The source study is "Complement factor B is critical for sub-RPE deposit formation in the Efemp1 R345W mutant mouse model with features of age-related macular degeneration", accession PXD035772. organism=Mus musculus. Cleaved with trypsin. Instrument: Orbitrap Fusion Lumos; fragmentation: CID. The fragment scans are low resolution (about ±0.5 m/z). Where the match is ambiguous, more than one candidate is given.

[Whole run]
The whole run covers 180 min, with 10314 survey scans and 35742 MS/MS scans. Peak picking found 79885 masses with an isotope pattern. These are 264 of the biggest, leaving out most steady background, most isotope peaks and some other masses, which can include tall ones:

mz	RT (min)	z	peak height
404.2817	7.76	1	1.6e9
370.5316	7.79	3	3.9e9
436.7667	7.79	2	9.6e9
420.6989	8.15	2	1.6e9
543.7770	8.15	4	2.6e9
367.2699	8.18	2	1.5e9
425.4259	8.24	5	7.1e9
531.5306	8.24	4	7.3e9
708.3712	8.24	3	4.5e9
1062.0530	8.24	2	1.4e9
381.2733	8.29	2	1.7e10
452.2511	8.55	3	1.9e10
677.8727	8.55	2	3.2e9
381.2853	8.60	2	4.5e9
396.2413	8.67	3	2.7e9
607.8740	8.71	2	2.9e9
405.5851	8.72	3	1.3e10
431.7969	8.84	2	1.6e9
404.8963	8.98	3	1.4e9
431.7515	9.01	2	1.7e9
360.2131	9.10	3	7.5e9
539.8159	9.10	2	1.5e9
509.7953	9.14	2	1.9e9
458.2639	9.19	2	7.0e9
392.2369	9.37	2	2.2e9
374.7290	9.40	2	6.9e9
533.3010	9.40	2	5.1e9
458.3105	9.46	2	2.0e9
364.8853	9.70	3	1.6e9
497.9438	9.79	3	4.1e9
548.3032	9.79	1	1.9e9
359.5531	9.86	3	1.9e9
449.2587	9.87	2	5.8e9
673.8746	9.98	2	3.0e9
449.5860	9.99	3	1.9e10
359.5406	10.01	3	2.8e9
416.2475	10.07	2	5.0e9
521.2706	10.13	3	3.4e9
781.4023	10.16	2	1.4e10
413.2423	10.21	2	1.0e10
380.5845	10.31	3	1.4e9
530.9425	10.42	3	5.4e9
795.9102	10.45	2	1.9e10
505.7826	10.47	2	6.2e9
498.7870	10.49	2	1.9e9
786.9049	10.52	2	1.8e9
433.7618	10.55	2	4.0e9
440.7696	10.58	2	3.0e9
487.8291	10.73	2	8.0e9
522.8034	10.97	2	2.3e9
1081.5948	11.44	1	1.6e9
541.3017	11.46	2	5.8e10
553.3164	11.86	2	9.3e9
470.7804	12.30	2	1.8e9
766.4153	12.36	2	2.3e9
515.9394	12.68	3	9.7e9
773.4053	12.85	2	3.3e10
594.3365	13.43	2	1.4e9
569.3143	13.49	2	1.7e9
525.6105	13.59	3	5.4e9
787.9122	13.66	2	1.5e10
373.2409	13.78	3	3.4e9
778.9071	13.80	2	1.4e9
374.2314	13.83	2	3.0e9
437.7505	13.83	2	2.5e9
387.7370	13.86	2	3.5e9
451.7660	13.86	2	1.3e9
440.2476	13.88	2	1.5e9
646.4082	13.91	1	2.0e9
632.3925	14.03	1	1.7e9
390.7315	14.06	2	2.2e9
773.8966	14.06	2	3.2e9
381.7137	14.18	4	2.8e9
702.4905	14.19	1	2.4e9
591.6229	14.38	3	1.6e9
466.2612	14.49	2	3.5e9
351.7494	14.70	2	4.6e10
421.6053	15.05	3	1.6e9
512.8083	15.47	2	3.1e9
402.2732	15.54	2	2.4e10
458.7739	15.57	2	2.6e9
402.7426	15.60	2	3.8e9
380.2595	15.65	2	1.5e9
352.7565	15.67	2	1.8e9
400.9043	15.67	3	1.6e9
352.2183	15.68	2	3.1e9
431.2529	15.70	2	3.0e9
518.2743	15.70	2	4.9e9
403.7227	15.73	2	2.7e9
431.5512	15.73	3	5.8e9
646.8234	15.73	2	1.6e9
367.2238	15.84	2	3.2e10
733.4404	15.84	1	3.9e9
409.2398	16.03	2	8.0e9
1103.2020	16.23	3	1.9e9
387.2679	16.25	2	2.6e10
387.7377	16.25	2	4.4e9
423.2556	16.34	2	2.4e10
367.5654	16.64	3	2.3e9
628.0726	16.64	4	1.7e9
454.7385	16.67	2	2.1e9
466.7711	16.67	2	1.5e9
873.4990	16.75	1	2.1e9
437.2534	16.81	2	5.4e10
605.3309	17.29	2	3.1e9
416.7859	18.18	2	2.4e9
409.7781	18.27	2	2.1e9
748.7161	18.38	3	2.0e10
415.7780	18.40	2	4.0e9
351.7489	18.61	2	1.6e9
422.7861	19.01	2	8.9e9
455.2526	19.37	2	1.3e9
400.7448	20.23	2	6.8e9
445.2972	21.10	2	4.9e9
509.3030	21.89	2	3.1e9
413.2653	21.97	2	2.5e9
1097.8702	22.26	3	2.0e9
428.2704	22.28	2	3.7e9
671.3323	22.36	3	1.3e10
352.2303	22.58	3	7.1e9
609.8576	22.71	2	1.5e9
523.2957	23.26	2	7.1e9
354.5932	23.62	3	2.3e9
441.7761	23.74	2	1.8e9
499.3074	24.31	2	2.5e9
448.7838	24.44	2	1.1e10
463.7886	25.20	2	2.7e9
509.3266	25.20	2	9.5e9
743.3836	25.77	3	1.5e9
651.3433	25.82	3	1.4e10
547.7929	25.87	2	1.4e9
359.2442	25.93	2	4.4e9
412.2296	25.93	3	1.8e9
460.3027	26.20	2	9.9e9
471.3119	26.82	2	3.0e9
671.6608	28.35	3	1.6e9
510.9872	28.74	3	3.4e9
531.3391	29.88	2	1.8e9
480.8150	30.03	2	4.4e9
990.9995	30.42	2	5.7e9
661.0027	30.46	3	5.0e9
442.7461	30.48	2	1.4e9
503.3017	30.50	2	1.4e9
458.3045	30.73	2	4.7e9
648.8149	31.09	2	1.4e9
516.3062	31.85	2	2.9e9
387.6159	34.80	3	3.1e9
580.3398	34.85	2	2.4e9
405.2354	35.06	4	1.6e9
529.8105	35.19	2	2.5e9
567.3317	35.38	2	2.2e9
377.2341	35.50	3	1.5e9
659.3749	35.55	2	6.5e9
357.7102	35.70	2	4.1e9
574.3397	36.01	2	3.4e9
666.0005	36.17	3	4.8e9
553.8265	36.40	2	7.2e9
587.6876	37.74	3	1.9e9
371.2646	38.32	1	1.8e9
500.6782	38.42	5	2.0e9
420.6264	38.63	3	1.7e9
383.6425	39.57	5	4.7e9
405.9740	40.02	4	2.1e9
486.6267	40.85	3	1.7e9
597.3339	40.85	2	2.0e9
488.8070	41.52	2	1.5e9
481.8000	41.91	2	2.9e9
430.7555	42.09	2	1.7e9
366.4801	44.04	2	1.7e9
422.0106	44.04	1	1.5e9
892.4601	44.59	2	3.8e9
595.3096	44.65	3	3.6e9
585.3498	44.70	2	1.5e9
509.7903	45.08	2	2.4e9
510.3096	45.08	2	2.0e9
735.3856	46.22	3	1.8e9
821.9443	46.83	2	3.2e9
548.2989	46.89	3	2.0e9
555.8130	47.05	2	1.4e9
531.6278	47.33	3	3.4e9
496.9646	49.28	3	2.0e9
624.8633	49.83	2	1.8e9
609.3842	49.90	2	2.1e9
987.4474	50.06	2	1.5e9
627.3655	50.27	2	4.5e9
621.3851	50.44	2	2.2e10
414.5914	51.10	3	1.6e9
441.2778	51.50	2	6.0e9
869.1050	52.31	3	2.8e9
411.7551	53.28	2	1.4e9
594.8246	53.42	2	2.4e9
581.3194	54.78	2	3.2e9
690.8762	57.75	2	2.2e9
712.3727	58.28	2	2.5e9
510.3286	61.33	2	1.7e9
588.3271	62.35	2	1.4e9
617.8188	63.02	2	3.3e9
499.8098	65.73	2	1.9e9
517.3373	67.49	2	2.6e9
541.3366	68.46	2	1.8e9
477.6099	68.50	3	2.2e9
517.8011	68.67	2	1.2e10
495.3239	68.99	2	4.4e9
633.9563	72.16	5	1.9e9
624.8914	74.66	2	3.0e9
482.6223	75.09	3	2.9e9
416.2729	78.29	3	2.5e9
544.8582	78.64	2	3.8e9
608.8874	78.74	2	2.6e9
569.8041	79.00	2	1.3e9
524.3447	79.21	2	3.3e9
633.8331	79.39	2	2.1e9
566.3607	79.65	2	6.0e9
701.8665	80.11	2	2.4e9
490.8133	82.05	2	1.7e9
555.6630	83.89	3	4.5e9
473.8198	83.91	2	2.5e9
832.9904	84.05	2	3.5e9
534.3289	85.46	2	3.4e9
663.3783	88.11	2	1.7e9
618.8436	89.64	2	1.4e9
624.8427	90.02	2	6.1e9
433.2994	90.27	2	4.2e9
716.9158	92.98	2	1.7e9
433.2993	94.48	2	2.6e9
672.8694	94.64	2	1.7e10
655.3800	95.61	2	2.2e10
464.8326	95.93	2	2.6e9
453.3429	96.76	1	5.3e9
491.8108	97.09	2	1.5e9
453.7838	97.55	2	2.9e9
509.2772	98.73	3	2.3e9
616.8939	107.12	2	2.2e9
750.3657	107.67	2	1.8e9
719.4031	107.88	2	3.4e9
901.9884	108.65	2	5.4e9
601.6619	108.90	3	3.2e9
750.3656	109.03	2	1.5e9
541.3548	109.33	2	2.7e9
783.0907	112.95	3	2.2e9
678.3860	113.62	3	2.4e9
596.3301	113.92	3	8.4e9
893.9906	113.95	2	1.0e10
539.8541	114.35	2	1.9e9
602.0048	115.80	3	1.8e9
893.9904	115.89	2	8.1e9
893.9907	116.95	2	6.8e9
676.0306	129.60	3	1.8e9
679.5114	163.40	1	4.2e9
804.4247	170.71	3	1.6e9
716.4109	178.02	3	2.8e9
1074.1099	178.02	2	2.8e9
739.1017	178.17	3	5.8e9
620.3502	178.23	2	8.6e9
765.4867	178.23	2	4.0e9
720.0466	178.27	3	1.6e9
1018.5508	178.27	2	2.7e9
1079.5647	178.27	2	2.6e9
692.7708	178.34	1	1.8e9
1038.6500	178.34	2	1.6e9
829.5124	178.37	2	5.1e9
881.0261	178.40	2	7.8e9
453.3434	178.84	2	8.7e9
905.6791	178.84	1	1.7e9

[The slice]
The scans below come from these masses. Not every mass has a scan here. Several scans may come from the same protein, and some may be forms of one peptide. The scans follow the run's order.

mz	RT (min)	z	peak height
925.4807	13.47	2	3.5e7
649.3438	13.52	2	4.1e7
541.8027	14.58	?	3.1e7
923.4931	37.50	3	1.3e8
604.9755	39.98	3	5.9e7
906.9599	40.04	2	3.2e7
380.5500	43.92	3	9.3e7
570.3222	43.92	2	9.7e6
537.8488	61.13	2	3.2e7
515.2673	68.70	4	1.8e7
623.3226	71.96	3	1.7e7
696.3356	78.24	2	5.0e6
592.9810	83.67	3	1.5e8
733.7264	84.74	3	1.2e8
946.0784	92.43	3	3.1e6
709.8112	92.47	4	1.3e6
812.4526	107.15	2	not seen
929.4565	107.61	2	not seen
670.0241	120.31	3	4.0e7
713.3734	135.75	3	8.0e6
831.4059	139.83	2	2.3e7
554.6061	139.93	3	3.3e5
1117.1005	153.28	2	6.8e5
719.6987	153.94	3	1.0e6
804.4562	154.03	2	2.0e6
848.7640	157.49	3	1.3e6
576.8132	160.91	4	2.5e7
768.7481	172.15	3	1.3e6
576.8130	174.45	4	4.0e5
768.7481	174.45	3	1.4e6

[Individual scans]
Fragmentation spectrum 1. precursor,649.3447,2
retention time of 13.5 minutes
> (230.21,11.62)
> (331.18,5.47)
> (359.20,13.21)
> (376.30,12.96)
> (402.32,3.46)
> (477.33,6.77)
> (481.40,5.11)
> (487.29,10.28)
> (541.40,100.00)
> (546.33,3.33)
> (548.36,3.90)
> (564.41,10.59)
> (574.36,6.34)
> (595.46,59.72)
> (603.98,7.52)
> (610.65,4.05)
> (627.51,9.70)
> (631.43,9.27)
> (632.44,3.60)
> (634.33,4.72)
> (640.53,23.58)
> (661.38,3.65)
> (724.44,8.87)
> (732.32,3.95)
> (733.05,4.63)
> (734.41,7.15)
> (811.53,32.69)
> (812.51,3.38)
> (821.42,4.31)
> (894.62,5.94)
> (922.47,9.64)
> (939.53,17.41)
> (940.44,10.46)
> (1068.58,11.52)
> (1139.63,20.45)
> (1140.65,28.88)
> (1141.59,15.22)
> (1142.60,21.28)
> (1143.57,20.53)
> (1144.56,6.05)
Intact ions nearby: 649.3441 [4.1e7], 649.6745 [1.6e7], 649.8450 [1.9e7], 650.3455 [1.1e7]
Ion assignments: 376.30 = y1+ | 477.33 = y2+ | 564.41 = y3+ | 724.44 = y4+ | 811.53 = y5+ | 939.53 = y6+ | 359.20 = b1+ | 487.29 = b2+ | 574.36 = b3+ | 734.41 = b4+ | 821.42 = b5+ | 922.47 = b6+ | 331.18 = a1+ | 640.53 = parent-H2O++ | 812.51 = y5+ isotope | 940.44 = y6+ isotope
Putative IDs:
1. [TMT6plex]-EQSC[Carbamidomethyl]STK[TMT6plex]: 99%
From: GDNF family receptor alpha-1 (Gfra1, P97785)

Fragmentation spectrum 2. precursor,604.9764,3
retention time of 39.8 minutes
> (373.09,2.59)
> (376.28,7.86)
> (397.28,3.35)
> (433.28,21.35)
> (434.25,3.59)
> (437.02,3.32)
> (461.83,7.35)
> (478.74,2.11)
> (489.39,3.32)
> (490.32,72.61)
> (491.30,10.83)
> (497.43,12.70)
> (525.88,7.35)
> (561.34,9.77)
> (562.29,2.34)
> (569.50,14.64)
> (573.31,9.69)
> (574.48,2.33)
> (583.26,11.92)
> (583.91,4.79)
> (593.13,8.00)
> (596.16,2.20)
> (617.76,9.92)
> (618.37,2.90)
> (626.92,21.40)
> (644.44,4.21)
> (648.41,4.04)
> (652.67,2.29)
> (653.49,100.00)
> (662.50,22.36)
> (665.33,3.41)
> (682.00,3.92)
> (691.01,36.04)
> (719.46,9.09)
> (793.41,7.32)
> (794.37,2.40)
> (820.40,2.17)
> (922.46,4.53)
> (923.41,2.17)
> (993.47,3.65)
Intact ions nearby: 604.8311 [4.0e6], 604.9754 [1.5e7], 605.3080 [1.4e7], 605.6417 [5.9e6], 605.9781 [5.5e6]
Ion assignments: 376.28 = y1+ | 433.28 = y2+ | 490.32 = y3+ | 561.34 = y4+ | 648.41 = y5+ | 820.40 = y7+ | 665.33 = b4+ | 793.41 = b6+ | 922.46 = b7+ | 461.83 = b7++ | 993.47 = b8+ | 497.43 = b8++ | 525.88 = b9++ | 583.26 = b10++ | 626.92 = b11++ | 662.50 = b12++ | 691.01 = b13++ | 719.46 = b14++ | 617.76 = b11-H2O++ | 653.49 = b12-H2O++ | 434.25 = y2+ isotope | 491.30 = y3+ isotope | 562.29 = y4+ isotope | 794.37 = b6+ isotope | 923.41 = b7+ isotope
Putative IDs:
1. [TMT6plex]-SNYAGAEAGDSAGGK[TMT6plex]: 99%
From: Myosin, heavy polypeptide 13, skeletal muscle (Myh13, B1AR69)

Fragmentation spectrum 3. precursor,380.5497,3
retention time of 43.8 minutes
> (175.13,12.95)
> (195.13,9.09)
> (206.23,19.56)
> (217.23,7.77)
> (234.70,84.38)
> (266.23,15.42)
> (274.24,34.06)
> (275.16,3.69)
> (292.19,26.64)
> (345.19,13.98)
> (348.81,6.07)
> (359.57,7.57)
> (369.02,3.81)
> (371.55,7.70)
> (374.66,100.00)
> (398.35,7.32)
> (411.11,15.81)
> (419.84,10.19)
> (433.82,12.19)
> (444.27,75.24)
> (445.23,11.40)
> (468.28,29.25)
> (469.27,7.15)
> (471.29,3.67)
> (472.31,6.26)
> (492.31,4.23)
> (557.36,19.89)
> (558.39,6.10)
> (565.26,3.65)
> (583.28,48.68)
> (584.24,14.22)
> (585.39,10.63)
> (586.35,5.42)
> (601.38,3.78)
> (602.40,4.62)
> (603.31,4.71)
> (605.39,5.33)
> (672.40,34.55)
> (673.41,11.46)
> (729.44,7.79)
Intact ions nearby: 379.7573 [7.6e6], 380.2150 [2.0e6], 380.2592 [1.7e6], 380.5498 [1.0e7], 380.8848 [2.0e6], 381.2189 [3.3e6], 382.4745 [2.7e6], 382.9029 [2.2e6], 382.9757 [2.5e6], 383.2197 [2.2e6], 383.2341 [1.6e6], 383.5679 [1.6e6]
Ion assignments: 175.13 = y1+ | 274.24 = y2+ | 411.11 = y3+ | 206.23 = y3++ | 468.28 = y4+ | 234.70 = y4++ | 583.28 = y5+ | 292.19 = y5++ | 195.13 = y5+++ | 348.81 = y6++ | 398.35 = y7++ | 345.19 = b1+ | 444.27 = b2+ | 557.36 = b3+ | 672.40 = b4+ | 729.44 = b5+ | 433.82 = b6++ | 565.26 = y5-H2O+ | 374.66 = parent-H2O+++ | 445.23 = b2+ isotope | 469.27 = y4+ isotope | 558.39 = b3+ isotope | 584.24 = y5+ isotope | 673.41 = b4+ isotope
Putative IDs:
1. [TMT6plex]-DVLDGHVR: 99%
From: Desmoplakin (Dsp, E9Q557)

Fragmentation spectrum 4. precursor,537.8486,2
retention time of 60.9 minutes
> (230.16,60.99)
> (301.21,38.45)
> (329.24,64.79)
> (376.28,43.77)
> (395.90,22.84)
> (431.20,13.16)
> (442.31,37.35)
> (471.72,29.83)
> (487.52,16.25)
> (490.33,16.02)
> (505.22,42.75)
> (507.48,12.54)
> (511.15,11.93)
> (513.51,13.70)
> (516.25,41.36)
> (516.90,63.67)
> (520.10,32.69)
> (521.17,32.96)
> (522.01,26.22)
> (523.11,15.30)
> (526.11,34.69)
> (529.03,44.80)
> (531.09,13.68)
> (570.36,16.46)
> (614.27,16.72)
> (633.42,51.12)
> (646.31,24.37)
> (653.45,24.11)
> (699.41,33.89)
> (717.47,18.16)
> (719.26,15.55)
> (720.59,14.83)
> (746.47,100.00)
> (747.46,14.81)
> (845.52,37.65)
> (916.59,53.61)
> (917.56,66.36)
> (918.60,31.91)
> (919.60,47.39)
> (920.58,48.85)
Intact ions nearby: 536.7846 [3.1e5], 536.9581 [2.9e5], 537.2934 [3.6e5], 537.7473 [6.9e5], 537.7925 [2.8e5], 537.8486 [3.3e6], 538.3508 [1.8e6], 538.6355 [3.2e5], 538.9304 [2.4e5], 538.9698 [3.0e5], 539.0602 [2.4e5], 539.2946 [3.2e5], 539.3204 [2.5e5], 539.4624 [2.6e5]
Ion assignments: none made
Putative IDs: unidentified

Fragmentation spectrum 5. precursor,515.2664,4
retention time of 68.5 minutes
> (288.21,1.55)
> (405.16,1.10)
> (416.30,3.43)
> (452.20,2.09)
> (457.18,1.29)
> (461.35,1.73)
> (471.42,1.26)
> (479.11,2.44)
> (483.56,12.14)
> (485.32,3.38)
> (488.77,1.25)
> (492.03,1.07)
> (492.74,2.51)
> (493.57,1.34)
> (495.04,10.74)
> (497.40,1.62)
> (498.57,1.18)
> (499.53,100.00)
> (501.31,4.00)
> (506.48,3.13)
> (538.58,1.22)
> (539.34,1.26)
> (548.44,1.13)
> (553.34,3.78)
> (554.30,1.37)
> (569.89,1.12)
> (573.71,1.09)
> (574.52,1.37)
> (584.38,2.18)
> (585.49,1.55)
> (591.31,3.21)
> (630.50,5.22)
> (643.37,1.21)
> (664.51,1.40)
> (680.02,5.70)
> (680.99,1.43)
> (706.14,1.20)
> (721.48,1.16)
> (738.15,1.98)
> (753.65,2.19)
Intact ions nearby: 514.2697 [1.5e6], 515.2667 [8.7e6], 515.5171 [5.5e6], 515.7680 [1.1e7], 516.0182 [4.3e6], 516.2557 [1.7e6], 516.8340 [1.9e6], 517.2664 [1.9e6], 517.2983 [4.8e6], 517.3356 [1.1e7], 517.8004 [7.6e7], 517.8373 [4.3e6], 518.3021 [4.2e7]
Ion assignments: 416.30 = y3+ | 553.34 = y4+ | 485.32 = b3+ | 584.38 = b4+ | 630.50 = b9++ | 680.02 = b10++ | 753.65 = b11++ | 483.56 = b7-H2O++ | 554.30 = y4+ isotope
Putative IDs:
1. [TMT6plex]-TPGVM[Oxidation]DHYLVM[Oxidation]HQLR: 99%
From: Myosin, heavy polypeptide 13, skeletal muscle (Myh13, B1AR69)

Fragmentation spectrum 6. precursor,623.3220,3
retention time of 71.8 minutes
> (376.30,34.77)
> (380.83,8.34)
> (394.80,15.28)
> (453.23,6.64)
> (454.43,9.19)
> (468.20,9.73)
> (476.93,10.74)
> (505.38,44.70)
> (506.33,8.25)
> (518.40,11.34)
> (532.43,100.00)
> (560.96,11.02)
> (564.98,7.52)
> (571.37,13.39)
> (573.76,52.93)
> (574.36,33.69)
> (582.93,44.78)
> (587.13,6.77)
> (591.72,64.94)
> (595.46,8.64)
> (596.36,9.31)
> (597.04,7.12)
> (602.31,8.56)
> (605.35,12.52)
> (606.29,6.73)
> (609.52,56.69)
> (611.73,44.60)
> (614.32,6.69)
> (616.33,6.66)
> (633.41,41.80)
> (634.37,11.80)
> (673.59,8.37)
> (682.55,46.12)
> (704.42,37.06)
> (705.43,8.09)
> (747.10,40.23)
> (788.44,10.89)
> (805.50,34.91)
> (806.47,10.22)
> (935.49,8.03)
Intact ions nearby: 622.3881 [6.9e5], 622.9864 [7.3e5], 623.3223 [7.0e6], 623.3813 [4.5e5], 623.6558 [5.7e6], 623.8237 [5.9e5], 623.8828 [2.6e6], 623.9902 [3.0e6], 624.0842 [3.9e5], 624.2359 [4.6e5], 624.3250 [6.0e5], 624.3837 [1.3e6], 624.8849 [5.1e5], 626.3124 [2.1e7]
Ion assignments: 376.30 = y1+ | 505.38 = y2+ | 633.41 = y3+ | 704.42 = y4+ | 805.50 = y5+ | 571.37 = b3+ | 788.44 = b5+ | 394.80 = b5++ | 935.49 = b6+ | 468.20 = b6++ | 532.43 = b7++ | 582.93 = b8++ | 682.55 = b10++ | 747.10 = b11++ | 616.33 = y3-NH3+ | 573.76 = b8-H2O++ | 673.59 = b10-H2O++ | 506.33 = y2+ isotope | 634.37 = y3+ isotope | 705.43 = y4+ isotope | 806.47 = y5+ isotope
Putative IDs:
1. [TMT6plex]-FGHGC[Carbamidomethyl]FQTAQEK[TMT6plex]: 99%
From: Large ribosomal subunit protein uL3-like (Rpl3l, E9PWZ3)

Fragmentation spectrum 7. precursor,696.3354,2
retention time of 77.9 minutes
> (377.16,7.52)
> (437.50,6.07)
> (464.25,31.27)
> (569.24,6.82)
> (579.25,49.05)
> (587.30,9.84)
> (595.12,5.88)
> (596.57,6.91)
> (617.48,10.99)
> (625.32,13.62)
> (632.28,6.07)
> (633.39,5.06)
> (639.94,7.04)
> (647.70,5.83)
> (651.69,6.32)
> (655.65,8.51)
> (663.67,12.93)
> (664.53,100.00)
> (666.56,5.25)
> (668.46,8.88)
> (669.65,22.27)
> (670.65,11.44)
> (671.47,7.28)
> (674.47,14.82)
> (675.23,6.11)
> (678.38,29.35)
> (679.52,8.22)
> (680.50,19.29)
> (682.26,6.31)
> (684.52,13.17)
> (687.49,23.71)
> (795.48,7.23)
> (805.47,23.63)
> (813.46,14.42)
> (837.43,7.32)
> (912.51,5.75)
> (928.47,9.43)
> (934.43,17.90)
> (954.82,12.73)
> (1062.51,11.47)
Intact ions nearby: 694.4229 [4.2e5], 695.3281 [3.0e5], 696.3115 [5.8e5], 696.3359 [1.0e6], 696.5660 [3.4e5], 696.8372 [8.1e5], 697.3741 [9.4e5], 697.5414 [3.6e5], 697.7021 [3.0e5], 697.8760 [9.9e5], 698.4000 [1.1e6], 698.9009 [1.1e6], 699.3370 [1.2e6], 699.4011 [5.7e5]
Ion assignments: 377.16 = y3+ | 464.25 = y4+ | 579.25 = y5+ | 805.47 = y7+ | 934.43 = y8+ | 1062.51 = y9+ | 639.94 = y11++ | 587.30 = b5+ | 813.46 = b7+ | 928.47 = b8+ | 569.24 = b5-H2O+ | 682.26 = b6-H2O+ | 795.48 = b7-H2O+ | 687.49 = parent-H2O++
Putative IDs:
1. LSEQELLDSSDR: 99%
From: Myosin, heavy polypeptide 13, skeletal muscle (Myh13, B1AR69)

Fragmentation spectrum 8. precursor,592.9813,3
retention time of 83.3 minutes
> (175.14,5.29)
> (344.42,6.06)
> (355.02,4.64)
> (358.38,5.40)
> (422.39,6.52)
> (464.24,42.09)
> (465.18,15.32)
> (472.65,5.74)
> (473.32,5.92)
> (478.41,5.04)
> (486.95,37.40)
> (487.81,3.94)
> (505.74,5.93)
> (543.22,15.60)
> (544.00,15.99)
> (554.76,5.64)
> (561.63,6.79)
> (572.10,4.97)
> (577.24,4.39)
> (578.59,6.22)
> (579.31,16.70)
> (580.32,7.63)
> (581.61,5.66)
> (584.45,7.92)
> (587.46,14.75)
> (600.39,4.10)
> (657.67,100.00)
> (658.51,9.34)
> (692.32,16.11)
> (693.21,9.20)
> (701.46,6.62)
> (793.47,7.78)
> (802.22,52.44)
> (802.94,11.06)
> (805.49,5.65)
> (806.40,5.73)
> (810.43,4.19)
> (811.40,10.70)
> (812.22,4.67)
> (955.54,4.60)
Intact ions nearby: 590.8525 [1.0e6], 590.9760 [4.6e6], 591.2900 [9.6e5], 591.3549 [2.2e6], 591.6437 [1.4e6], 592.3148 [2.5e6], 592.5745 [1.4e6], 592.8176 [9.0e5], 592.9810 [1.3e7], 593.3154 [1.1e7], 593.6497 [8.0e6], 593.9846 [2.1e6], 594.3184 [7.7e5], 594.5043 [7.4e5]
Against scan 7, this peptide measures about 385.27 Da heavier. Recurring here: that scan's y4+, y5+ and y7+.
Ion assignments: 175.14 = y1+ | 464.24 = y4+ | 579.31 = y5+ | 692.32 = y6+ | 805.49 = y7+ | 422.39 = b5++ | 486.95 = b6++ | 543.22 = b7++ | 657.67 = b9++ | 802.22 = b12++ | 955.54 = b6-NH3+ | 465.18 = y4+ isotope | 580.32 = y5+ isotope | 693.21 = y6+ isotope
Putative IDs:
1. [TMT6plex]-RLSEQELLDSSDR: 99%
From: Myosin, heavy polypeptide 13, skeletal muscle (Myh13, B1AR69)

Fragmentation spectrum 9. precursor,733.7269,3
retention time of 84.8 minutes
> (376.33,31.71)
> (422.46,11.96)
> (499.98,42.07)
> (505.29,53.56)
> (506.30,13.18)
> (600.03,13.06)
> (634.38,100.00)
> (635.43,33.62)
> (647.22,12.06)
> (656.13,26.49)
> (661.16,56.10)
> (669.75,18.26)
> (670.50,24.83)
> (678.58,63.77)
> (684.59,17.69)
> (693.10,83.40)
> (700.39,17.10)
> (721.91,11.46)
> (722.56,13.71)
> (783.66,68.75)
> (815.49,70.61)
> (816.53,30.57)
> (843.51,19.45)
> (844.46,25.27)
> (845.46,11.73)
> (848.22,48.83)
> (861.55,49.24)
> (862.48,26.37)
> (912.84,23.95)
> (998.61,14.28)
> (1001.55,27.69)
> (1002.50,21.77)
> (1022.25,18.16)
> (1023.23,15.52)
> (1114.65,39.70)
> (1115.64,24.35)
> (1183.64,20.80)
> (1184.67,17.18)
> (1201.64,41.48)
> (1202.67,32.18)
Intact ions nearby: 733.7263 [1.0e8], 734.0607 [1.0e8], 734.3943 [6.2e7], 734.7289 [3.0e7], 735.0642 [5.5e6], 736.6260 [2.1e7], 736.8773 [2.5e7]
Ion assignments: 376.33 = y1+ | 505.29 = y2+ | 634.38 = y3+ | 861.55 = y5+ | 998.61 = y6+ | 499.98 = y6++ | 600.03 = y8++ | 693.10 = y10++ | 700.39 = b4+ | 815.49 = b5+ | 1001.55 = b7+ | 1114.65 = b8+ | 1201.64 = b9+ | 669.75 = b10++ | 783.66 = b12++ | 848.22 = b13++ | 912.84 = b14++ | 843.51 = y5-H2O+ | 1183.64 = b9-H2O+ | 844.46 = y5-NH3+ or a6+ | 506.30 = y2+ isotope | 635.43 = y3+ isotope | 816.53 = b5+ isotope | 862.48 = y5+ isotope | 1002.50 = b7+ isotope | 1115.64 = b8+ isotope | 1184.67 = b9-H2O+ isotope | 1202.67 = b9+ isotope
Putative IDs:
1. [TMT6plex]-LQTQN[Deamidated]GELSHQVEEK[TMT6plex]: 95%
From: Myosin, heavy polypeptide 13, skeletal muscle (Myh13, B1AR69)

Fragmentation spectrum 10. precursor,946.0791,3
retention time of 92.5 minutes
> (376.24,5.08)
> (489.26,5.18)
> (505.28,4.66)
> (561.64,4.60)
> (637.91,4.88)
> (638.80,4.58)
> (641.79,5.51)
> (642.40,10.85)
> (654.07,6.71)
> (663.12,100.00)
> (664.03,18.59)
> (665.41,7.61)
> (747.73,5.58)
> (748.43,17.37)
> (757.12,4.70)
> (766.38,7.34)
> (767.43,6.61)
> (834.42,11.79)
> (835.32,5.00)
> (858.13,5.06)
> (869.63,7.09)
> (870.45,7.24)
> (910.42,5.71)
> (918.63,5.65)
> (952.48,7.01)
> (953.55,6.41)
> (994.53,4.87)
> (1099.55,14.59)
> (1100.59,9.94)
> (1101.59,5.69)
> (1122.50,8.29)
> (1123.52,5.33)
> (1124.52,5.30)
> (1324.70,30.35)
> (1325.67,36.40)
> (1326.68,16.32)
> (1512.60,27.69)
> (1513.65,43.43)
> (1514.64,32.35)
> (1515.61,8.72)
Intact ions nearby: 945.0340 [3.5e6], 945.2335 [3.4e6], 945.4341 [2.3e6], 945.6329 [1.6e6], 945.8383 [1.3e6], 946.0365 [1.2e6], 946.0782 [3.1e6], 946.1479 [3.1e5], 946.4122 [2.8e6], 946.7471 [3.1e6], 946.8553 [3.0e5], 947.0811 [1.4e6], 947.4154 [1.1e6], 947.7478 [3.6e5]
Ion assignments: 376.24 = y1+ | 505.28 = y2+ | 665.41 = y3+ | 766.38 = y4+ | 952.48 = y6+ | 1099.55 = y7+ | 1324.70 = y10+ | 663.12 = y10++ | 858.13 = y13++ | 489.26 = b2+ | 834.42 = b5+ | 994.53 = b6+ | 1122.50 = b7+ | 641.79 = b8++ | 1512.60 = b10+ | 869.63 = b13++ | 748.43 = y4-H2O+ | 747.73 = b10-H2O++ | 835.32 = b5+ isotope | 1100.59 = y7+ isotope | 1123.52 = b7+ isotope
Putative IDs:
1. [TMT6plex]-C[Carbamidomethyl]VC[Carbamidomethyl]GQC[Carbamidomethyl]QC[Carbamidomethyl]TEPGAFGETC[Carbamidomethyl]EK[TMT6plex]: 99%
From: Integrin beta-5 (Itgb5, O70309)

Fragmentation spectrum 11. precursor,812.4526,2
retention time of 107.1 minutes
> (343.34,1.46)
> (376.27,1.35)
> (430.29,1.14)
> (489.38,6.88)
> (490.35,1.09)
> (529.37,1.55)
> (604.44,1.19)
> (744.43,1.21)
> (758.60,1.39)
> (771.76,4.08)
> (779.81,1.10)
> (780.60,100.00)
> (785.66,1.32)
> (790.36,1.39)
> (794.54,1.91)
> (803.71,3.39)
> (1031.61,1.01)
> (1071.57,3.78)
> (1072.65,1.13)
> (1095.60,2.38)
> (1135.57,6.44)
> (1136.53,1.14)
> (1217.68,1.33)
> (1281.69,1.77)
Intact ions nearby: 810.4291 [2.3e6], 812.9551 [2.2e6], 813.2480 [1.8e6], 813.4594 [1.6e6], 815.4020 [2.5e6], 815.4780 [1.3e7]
Ion assignments: 376.27 = y1+ | 489.38 = y2+ | 604.44 = y3+ | 1095.60 = y7+ | 430.29 = b2+ | 529.37 = b3+ | 744.43 = b5+ | 1135.57 = b8+ | 803.71 = parent-H2O++ | 490.35 = y2+ isotope | 1136.53 = b8+ isotope
Putative IDs:
1. [TMT6plex]-LSVTNM[Oxidation]EDLK[TMT6plex]: 90%
From: Diacylglycerol lipase-beta (Daglb, Q91WC9)

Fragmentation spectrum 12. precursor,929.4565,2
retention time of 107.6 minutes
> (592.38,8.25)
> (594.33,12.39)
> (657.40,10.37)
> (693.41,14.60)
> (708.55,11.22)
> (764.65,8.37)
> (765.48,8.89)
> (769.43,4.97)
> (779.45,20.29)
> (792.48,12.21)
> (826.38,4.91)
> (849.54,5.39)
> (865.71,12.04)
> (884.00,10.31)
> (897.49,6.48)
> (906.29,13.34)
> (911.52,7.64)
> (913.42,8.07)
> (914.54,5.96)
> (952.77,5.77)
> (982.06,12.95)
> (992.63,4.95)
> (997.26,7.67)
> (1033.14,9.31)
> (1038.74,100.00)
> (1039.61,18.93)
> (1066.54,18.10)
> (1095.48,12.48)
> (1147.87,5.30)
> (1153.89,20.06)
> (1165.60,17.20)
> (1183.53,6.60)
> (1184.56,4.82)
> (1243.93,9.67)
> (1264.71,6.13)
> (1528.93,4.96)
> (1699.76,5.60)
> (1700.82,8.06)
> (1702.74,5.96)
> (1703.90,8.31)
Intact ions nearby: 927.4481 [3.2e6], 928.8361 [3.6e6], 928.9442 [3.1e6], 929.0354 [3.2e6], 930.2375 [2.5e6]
Ion assignments: 592.38 = y3+ | 849.54 = y5+ | 1066.54 = y7+ | 1165.60 = y8+ | 1264.71 = y9+ | 594.33 = b3+ | 693.41 = b4+ | 792.48 = b5+
Putative IDs:
1. [TMT6plex]-C[Carbamidomethyl]GFVVC[Carbamidomethyl]GPC[Carbamidomethyl]SEK[TMT6plex]: 99%
From: Pleckstrin homology domain-containing family F member 2 (Plekhf2, Q91WB4)

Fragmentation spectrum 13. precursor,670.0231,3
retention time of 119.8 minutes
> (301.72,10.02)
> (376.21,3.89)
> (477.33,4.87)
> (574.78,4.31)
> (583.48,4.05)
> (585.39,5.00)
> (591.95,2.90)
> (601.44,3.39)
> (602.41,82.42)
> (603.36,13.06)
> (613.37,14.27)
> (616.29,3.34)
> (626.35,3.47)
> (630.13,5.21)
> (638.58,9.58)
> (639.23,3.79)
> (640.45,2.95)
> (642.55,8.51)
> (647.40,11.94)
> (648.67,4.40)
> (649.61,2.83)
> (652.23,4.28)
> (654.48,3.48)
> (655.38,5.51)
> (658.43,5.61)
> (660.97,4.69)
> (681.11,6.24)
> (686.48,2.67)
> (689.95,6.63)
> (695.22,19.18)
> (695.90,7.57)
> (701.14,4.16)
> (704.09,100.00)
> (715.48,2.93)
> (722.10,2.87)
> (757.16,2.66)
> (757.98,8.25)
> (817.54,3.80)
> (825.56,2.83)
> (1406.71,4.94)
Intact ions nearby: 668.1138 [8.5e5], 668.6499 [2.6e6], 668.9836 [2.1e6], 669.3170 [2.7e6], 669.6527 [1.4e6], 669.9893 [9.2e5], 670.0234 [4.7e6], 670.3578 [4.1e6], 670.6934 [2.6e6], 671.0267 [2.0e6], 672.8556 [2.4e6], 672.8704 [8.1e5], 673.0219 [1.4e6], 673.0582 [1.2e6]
Ion assignments: 376.21 = y1+ | 602.41 = y3+ | 301.72 = y3++ | 715.48 = y4+ | 583.48 = b7++ | 647.40 = b8++ | 1406.71 = b9+ | 704.09 = b9++ | 585.39 = y3-NH3+ | 638.58 = b8-H2O++ | 603.36 = y3+ isotope
Putative IDs:
1. [TMT6plex]-EQW[Trp->Kynurenin]LNNM[Oxidation]QIPEK[TMT6plex]: 35%
2. something else: 65%
From: Spectrin beta chain, non-erythrocytic 1 (Sptbn1, Q62261), if the peptide is right

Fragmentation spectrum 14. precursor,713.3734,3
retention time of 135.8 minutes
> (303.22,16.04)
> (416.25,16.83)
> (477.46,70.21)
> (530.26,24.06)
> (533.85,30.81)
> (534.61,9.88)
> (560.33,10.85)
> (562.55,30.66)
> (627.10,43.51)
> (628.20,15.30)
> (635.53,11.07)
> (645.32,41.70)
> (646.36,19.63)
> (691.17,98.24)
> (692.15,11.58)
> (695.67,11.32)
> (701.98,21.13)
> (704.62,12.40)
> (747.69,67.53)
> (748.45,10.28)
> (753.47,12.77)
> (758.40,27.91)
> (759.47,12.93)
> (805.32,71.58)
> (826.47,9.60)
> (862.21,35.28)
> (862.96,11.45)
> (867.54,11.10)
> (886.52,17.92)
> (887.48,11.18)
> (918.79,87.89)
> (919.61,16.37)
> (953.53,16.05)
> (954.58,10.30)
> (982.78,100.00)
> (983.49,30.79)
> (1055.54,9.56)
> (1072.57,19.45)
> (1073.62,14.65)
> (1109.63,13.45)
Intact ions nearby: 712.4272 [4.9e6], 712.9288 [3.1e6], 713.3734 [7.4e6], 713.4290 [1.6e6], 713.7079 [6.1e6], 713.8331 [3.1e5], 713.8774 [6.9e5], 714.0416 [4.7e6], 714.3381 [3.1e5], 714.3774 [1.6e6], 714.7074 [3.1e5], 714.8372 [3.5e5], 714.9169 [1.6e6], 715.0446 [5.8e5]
Ion assignments: 303.22 = y2+ | 416.25 = y3+ | 530.26 = y4+ | 645.32 = y5+ | 758.40 = y6+ | 886.52 = y7+ | 1072.57 = y9+ | 753.47 = b5+ | 953.53 = b7+ | 477.46 = b7++ | 533.85 = b8++ | 562.55 = b9++ | 627.10 = b10++ | 691.17 = b11++ | 747.69 = b12++ | 805.32 = b13++ | 862.21 = b14++ | 918.79 = b15++ | 982.78 = b16++ | 1055.54 = y9-NH3+ | 646.36 = y5+ isotope | 759.47 = y6+ isotope | 887.48 = y7+ isotope | 954.58 = b7+ isotope | 1073.62 = y9+ isotope
Putative IDs:
1. [TMT6plex]-HADTVAELGEQIDNLQR: 99%
From: Myosin, heavy polypeptide 13, skeletal muscle (Myh13, B1AR69)

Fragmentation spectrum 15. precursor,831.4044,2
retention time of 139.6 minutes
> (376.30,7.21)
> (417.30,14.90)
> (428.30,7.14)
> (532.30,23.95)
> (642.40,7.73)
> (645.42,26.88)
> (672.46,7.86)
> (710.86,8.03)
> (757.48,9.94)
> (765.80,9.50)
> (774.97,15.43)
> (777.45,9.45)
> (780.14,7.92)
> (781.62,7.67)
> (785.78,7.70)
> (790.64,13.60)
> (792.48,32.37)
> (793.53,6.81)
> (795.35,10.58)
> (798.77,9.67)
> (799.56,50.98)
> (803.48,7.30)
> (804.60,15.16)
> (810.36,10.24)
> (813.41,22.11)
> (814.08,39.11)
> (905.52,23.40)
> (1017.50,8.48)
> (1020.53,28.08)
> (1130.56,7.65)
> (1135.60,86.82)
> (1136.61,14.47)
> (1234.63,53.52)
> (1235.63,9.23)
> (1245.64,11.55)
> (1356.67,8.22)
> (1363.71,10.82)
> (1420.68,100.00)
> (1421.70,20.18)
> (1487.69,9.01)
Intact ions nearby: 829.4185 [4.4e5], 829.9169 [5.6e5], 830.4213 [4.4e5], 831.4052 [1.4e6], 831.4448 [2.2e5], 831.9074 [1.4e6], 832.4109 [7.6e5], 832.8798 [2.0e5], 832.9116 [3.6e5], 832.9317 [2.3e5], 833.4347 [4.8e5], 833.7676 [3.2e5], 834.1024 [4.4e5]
Ion assignments: 417.30 = y3+ | 532.30 = y4+ | 645.42 = y5+ | 792.48 = y6+ | 905.52 = y7+ | 1020.53 = y8+ | 1135.60 = y9+ | 1234.63 = y10+ | 1363.71 = y11+ | 1420.68 = y12+ | 710.86 = y12++ | 774.97 = y13++ | 428.30 = b4+ | 642.40 = b6+ | 757.48 = b7+ | 1017.50 = b9+ | 1130.56 = b10+ | 1245.64 = b11+ | 1487.69 = b13+ | 793.53 = y6+ isotope | 1136.61 = y9+ isotope | 1235.63 = y10+ isotope | 1421.70 = y12+ isotope
Putative IDs:
1. LQGEVDDLM[Oxidation]LDLER: 99%
From: Myosin, heavy polypeptide 13, skeletal muscle (Myh13, B1AR69)

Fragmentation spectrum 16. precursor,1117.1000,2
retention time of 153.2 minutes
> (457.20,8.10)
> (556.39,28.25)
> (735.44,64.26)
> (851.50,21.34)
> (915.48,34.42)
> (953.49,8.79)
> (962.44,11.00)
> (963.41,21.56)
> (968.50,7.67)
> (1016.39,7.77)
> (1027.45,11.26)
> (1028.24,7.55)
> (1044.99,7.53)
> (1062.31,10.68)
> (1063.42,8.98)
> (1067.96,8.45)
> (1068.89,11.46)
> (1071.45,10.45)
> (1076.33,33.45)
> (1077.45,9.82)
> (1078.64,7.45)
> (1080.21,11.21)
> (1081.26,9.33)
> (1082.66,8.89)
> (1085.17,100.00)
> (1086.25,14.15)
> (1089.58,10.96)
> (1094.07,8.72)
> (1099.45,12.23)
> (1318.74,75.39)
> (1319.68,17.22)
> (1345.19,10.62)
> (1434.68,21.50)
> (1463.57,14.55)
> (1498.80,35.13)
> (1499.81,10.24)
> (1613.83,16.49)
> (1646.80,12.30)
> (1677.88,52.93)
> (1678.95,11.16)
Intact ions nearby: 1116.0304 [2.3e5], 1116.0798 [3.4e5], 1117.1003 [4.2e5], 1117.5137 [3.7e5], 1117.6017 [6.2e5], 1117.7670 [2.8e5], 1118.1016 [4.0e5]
Ion assignments: 735.44 = y4+ | 1318.74 = y10+ | 1677.88 = y13+ | 457.20 = b2+ | 556.39 = b3+ | 915.48 = b6+ | 1498.80 = b12+ | 1089.58 = y8-H2O+ | 1319.68 = y10+ isotope | 1499.81 = b12+ isotope | 1678.95 = y13+ isotope
Putative IDs:
1. [TMT6plex]-NLVPM[Oxidation]DPNGLSDPYVK[TMT6plex]: 90%
From: Protein kinase C beta type (Prkcb, P68404)

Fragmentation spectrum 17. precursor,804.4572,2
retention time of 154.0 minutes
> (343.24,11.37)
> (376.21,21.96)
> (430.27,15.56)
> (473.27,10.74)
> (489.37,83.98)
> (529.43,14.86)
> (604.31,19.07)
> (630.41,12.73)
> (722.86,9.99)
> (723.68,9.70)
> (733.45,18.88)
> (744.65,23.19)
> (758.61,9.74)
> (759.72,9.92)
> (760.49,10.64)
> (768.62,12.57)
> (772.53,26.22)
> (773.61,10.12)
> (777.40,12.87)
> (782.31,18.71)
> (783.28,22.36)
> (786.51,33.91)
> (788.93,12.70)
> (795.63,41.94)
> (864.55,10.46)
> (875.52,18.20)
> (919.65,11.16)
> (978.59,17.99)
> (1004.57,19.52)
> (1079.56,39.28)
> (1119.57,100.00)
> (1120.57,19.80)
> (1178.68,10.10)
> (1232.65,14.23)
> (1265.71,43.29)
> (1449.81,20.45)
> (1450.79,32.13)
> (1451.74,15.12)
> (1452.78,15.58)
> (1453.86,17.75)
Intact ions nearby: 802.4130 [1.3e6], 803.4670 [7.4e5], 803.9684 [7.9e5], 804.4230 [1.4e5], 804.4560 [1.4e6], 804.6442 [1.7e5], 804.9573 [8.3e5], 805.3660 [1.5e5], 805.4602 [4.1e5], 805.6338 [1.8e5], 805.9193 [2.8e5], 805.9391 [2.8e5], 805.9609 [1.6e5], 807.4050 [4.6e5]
Against scan 11, this peptide measures about 15.99 Da lighter. Shared peaks include that scan's b2+, b3+, y1+, y2+ and y3+. Moved by the same mass: that scan's b8+ to 1119.57, y7+ to 1079.56.
Ion assignments: 376.21 = y1+ | 489.37 = y2+ | 604.31 = y3+ | 733.45 = y4+ | 864.55 = y5+ | 978.59 = y6+ | 1079.56 = y7+ | 1178.68 = y8+ | 1265.71 = y9+ | 343.24 = b1+ | 430.27 = b2+ | 529.43 = b3+ | 630.41 = b4+ | 875.52 = b6+ | 1004.57 = b7+ | 1119.57 = b8+ | 1232.65 = b9+ | 795.63 = parent-H2O++ | 1120.57 = b8+ isotope
Putative IDs:
1. [TMT6plex]-LSVTNMEDLK[TMT6plex]: 99%
From: Diacylglycerol lipase-beta (Daglb, Q91WC9)

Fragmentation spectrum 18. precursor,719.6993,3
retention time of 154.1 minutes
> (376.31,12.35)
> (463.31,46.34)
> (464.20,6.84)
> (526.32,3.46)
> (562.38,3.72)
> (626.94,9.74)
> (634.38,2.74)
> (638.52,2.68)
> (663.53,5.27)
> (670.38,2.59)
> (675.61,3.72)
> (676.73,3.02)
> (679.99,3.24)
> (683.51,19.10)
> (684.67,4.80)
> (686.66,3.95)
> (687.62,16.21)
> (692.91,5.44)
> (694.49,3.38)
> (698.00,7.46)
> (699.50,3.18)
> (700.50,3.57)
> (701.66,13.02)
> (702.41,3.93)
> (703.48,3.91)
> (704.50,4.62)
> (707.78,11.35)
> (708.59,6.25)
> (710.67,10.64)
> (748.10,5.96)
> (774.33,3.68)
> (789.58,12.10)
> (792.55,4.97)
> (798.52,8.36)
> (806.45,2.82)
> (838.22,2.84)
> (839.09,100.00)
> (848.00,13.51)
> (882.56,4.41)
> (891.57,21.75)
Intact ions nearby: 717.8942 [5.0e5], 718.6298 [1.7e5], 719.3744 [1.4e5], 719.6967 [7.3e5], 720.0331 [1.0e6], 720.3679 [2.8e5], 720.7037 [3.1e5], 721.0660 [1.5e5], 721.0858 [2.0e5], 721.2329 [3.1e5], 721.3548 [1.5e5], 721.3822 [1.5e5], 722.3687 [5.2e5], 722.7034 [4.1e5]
Ion assignments: 376.31 = y1+ | 463.31 = y2+ | 562.38 = y3+ | 663.53 = y4+ | 792.55 = y5+ | 526.32 = b7++ | 626.94 = b9++ | 683.51 = b10++ | 798.52 = b12++ | 848.00 = b13++ | 789.58 = b12-H2O++ | 839.09 = b13-H2O++ | 464.20 = y2+ isotope
Putative IDs:
1. [TMT6plex]-M[Oxidation]EIDDMASNIETVSK[TMT6plex]: 45%
2. [TMT6plex]-MEIDDM[Oxidation]ASNIETVSK[TMT6plex]: 40%
3. something else: 15%
Same sequence; the site is what is uncertain.
From: Myosin, heavy polypeptide 13, skeletal muscle (Myh13, B1AR69)

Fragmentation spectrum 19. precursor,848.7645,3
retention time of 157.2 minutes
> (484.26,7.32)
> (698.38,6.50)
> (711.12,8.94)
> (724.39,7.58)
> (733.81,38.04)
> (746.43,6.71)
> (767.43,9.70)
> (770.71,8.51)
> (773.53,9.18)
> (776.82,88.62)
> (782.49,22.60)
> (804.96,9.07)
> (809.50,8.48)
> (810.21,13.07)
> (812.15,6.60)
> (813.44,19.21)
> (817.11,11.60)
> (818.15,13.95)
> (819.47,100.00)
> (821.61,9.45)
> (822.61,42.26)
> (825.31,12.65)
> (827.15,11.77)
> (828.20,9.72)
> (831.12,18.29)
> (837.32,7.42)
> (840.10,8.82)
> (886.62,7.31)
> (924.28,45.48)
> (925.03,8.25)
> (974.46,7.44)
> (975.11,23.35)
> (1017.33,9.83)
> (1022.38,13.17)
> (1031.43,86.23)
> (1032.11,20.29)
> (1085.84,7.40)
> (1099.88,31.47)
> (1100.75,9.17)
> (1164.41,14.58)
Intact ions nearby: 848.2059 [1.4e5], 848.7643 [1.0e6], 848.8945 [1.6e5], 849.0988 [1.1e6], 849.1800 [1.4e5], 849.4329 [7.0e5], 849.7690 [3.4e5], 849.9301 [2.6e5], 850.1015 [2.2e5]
Ion assignments: 484.26 = y4+ | 698.38 = y6+ | 813.44 = y7+ | 773.53 = b5+ | 711.12 = b10++ | 810.21 = b12++ | 924.28 = b14++ | 974.46 = b15++ | 1031.43 = b16++ | 1099.88 = b17++ | 733.81 = b17+++ | 1164.41 = b18++ | 776.82 = b18+++ | 819.47 = b19+++
Putative IDs:
1. [TMT6plex]-DVAEEITNYRPTIDTLHEQA: 99%
From: Spectrin beta chain, non-erythrocytic 1 (Sptbn1, Q62261)

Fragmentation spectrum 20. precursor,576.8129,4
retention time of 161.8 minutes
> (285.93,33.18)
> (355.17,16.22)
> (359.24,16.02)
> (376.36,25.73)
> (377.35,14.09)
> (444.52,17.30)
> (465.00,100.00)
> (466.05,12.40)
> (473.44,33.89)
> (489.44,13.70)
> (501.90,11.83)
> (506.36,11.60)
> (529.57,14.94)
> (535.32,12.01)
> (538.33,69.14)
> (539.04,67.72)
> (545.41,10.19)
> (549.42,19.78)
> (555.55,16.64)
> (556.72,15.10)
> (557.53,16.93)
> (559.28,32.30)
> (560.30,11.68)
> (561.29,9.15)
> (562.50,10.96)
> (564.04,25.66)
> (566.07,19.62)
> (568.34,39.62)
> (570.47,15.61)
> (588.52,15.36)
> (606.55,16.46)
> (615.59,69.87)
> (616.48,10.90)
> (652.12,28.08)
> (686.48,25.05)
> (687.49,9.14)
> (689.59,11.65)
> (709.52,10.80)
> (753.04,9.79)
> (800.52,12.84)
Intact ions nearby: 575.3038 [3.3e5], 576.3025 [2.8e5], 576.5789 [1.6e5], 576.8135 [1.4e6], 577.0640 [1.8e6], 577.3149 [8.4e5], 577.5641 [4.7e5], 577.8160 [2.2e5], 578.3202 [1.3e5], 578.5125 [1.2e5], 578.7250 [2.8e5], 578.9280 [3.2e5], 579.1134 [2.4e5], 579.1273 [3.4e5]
Ion assignments: 376.36 = y1+ | 473.44 = y2+ | 570.47 = y3+ | 285.93 = y3++ | 465.00 = y6++ | 538.33 = y7++ | 652.12 = y9++ | 709.52 = y10++ | 753.04 = y11++ | 359.24 = b1+ | 686.48 = b4+ | 800.52 = b5+ | 566.07 = b8++ | 615.59 = b9++ | 606.55 = b9-H2O++ | 545.41 = a3+ | 687.49 = b4+ isotope
Putative IDs:
1. [TMT6plex]-ELTLNSDQVFPM[Oxidation]NPPK[TMT6plex]: 99%
From: Myosin, heavy polypeptide 13, skeletal muscle (Myh13, B1AR69)

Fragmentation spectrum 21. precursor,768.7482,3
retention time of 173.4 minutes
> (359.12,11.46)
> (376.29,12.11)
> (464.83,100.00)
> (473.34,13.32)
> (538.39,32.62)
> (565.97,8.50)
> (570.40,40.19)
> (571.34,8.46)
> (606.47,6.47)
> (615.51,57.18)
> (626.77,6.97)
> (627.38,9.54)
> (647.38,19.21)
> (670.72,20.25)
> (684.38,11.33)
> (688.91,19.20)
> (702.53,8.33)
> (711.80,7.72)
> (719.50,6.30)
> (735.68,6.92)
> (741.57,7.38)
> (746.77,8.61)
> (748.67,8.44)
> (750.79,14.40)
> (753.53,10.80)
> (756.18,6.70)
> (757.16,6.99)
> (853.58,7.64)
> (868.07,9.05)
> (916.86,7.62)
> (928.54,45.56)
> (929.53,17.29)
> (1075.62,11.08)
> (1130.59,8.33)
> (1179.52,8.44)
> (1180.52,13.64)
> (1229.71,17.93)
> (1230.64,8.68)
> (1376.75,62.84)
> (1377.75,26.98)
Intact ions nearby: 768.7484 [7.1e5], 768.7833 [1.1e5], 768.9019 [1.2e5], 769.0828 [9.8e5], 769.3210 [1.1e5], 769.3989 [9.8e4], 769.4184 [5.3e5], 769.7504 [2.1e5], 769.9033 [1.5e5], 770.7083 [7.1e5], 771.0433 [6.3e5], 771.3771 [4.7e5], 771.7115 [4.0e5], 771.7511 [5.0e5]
The same neutral mass as scan 20, in a different charge state, but 12 min later. The peaks in common include scan 20's b8++, b9++, y1+, y2+, y3+, y6++ and y7++.
Ion assignments: 376.29 = y1+ | 473.34 = y2+ | 570.40 = y3+ | 684.38 = y4+ | 928.54 = y6+ | 464.83 = y6++ | 1075.62 = y7+ | 538.39 = y7++ | 1130.59 = b8+ | 565.97 = b8++ | 1229.71 = b9+ | 615.51 = b9++ | 1376.75 = b10+ | 688.91 = b10++ | 868.07 = b13++ | 606.47 = b9-H2O++ | 571.34 = y3+ isotope | 929.53 = y6+ isotope | 1230.64 = b9+ isotope | 1377.75 = b10+ isotope
Putative IDs:
1. [TMT6plex]-ELTLNSDQVFPM[Oxidation]NPPK[TMT6plex]: 99%
From: Myosin, heavy polypeptide 13, skeletal muscle (Myh13, B1AR69)

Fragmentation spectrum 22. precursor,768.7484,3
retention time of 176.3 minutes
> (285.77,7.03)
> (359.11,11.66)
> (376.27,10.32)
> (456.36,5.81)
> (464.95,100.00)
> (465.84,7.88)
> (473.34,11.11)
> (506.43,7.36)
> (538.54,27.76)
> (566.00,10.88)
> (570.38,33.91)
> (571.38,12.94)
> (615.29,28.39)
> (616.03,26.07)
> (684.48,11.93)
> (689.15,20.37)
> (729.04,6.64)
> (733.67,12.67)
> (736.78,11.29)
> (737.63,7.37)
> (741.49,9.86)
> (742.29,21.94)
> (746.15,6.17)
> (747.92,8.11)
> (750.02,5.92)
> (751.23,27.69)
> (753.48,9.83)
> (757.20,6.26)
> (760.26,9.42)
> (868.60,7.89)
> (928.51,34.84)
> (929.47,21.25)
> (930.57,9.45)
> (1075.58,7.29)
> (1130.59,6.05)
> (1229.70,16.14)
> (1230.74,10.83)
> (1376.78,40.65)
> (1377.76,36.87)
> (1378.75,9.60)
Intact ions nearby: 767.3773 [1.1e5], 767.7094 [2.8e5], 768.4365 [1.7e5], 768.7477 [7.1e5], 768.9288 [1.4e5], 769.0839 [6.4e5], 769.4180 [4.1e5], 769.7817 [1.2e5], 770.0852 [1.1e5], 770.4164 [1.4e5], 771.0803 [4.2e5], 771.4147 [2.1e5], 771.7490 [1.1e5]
Same precursor as scan 21, but 3 min later. Recurring here: that scan's y1+, y2+, y3+, y4+, y6+, y6++, y7+ and y7++.
Ion assignments: 376.27 = y1+ | 473.34 = y2+ | 570.38 = y3+ | 285.77 = y3++ | 684.48 = y4+ | 928.51 = y6+ | 464.95 = y6++ | 1075.58 = y7+ | 538.54 = y7++ | 1130.59 = b8+ | 566.00 = b8++ | 1229.70 = b9+ | 615.29 = b9++ | 1376.78 = b10+ | 689.15 = b10++ | 456.36 = y2-NH3+ | 571.38 = y3+ isotope | 929.47 = y6+ isotope | 1230.74 = b9+ isotope | 1377.76 = b10+ isotope
Putative IDs:
1. [TMT6plex]-ELTLNSDQVFPM[Oxidation]NPPK[TMT6plex]: 99%
From: Myosin, heavy polypeptide 13, skeletal muscle (Myh13, B1AR69)

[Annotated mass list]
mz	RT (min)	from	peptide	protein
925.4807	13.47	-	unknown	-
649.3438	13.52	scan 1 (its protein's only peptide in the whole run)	[TMT6plex]-EQSC[Carbamidomethyl]STK[TMT6plex]	Gfra1 (rests on one peptide)
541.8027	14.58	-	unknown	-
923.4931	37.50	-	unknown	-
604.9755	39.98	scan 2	[TMT6plex]-SNYAGAEAGDSAGGK[TMT6plex]	Myh13
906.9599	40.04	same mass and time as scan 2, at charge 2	[TMT6plex]-SNYAGAEAGDSAGGK[TMT6plex]	Myh13
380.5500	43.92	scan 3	[TMT6plex]-DVLDGHVR	Dsp
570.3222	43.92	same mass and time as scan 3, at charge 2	[TMT6plex]-DVLDGHVR	Dsp
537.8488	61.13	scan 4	unknown	-
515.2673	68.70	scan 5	[TMT6plex]-TPGVM[Oxidation]DHYLVM[Oxidation]HQLR	Myh13
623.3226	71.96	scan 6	[TMT6plex]-FGHGC[Carbamidomethyl]FQTAQEK[TMT6plex]	Rpl3l
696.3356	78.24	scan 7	LSEQELLDSSDR	Myh13
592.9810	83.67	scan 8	[TMT6plex]-RLSEQELLDSSDR	Myh13
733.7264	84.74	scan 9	[TMT6plex]-LQTQN[Deamidated]GELSHQVEEK[TMT6plex]	Myh13
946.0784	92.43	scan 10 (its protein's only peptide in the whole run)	[TMT6plex]-C[Carbamidomethyl]VC[Carbamidomethyl]GQC[Carbamidomethyl]QC[Carbamidomethyl]TEPGAFGETC[Carbamidomethyl]EK[TMT6plex]	Itgb5 (rests on one peptide)
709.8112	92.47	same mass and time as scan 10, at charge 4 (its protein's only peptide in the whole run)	[TMT6plex]-C[Carbamidomethyl]VC[Carbamidomethyl]GQC[Carbamidomethyl]QC[Carbamidomethyl]TEPGAFGETC[Carbamidomethyl]EK[TMT6plex]	Itgb5 (rests on one peptide)
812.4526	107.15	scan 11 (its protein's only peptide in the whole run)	[TMT6plex]-LSVTNM[Oxidation]EDLK[TMT6plex]	Daglb (rests on one peptide)
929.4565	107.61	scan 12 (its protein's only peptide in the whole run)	[TMT6plex]-C[Carbamidomethyl]GFVVC[Carbamidomethyl]GPC[Carbamidomethyl]SEK[TMT6plex]	Plekhf2 (rests on one peptide)
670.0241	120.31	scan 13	[TMT6plex]-EQW[Trp->Kynurenin]LNNM[Oxidation]QIPEK[TMT6plex] (only a guess)	Sptbn1, if the peptide is right
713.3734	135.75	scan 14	[TMT6plex]-HADTVAELGEQIDNLQR	Myh13
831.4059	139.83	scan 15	LQGEVDDLM[Oxidation]LDLER	Myh13
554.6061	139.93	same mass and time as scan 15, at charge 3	LQGEVDDLM[Oxidation]LDLER	Myh13
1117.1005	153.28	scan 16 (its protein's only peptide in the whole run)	[TMT6plex]-NLVPM[Oxidation]DPNGLSDPYVK[TMT6plex]	Prkcb (rests on one peptide)
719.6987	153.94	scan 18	[TMT6plex]-M[Oxidation]EIDDMASNIETVSK[TMT6plex] (site uncertain)	Myh13
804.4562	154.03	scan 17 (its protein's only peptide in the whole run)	[TMT6plex]-LSVTNMEDLK[TMT6plex]	Daglb (rests on one peptide)
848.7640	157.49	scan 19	[TMT6plex]-DVAEEITNYRPTIDTLHEQA	Sptbn1
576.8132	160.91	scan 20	[TMT6plex]-ELTLNSDQVFPM[Oxidation]NPPK[TMT6plex]	Myh13
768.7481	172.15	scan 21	[TMT6plex]-ELTLNSDQVFPM[Oxidation]NPPK[TMT6plex]	Myh13
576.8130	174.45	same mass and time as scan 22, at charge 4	[TMT6plex]-ELTLNSDQVFPM[Oxidation]NPPK[TMT6plex]	Myh13
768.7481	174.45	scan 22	[TMT6plex]-ELTLNSDQVFPM[Oxidation]NPPK[TMT6plex]	Myh13

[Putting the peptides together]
- Scans 2, 5, 7, 8, 9, 14, 15, 18, 20, 21 and 22: 9 peptides of Myosin, heavy polypeptide 13, skeletal muscle (Myh13, B1AR69). These scans cover residues 69-84, 624-638, 684-698, 1200-1216, 1230-1244, 1284-1298, 1425-1438 and 1704-1716 of its 1938 residues.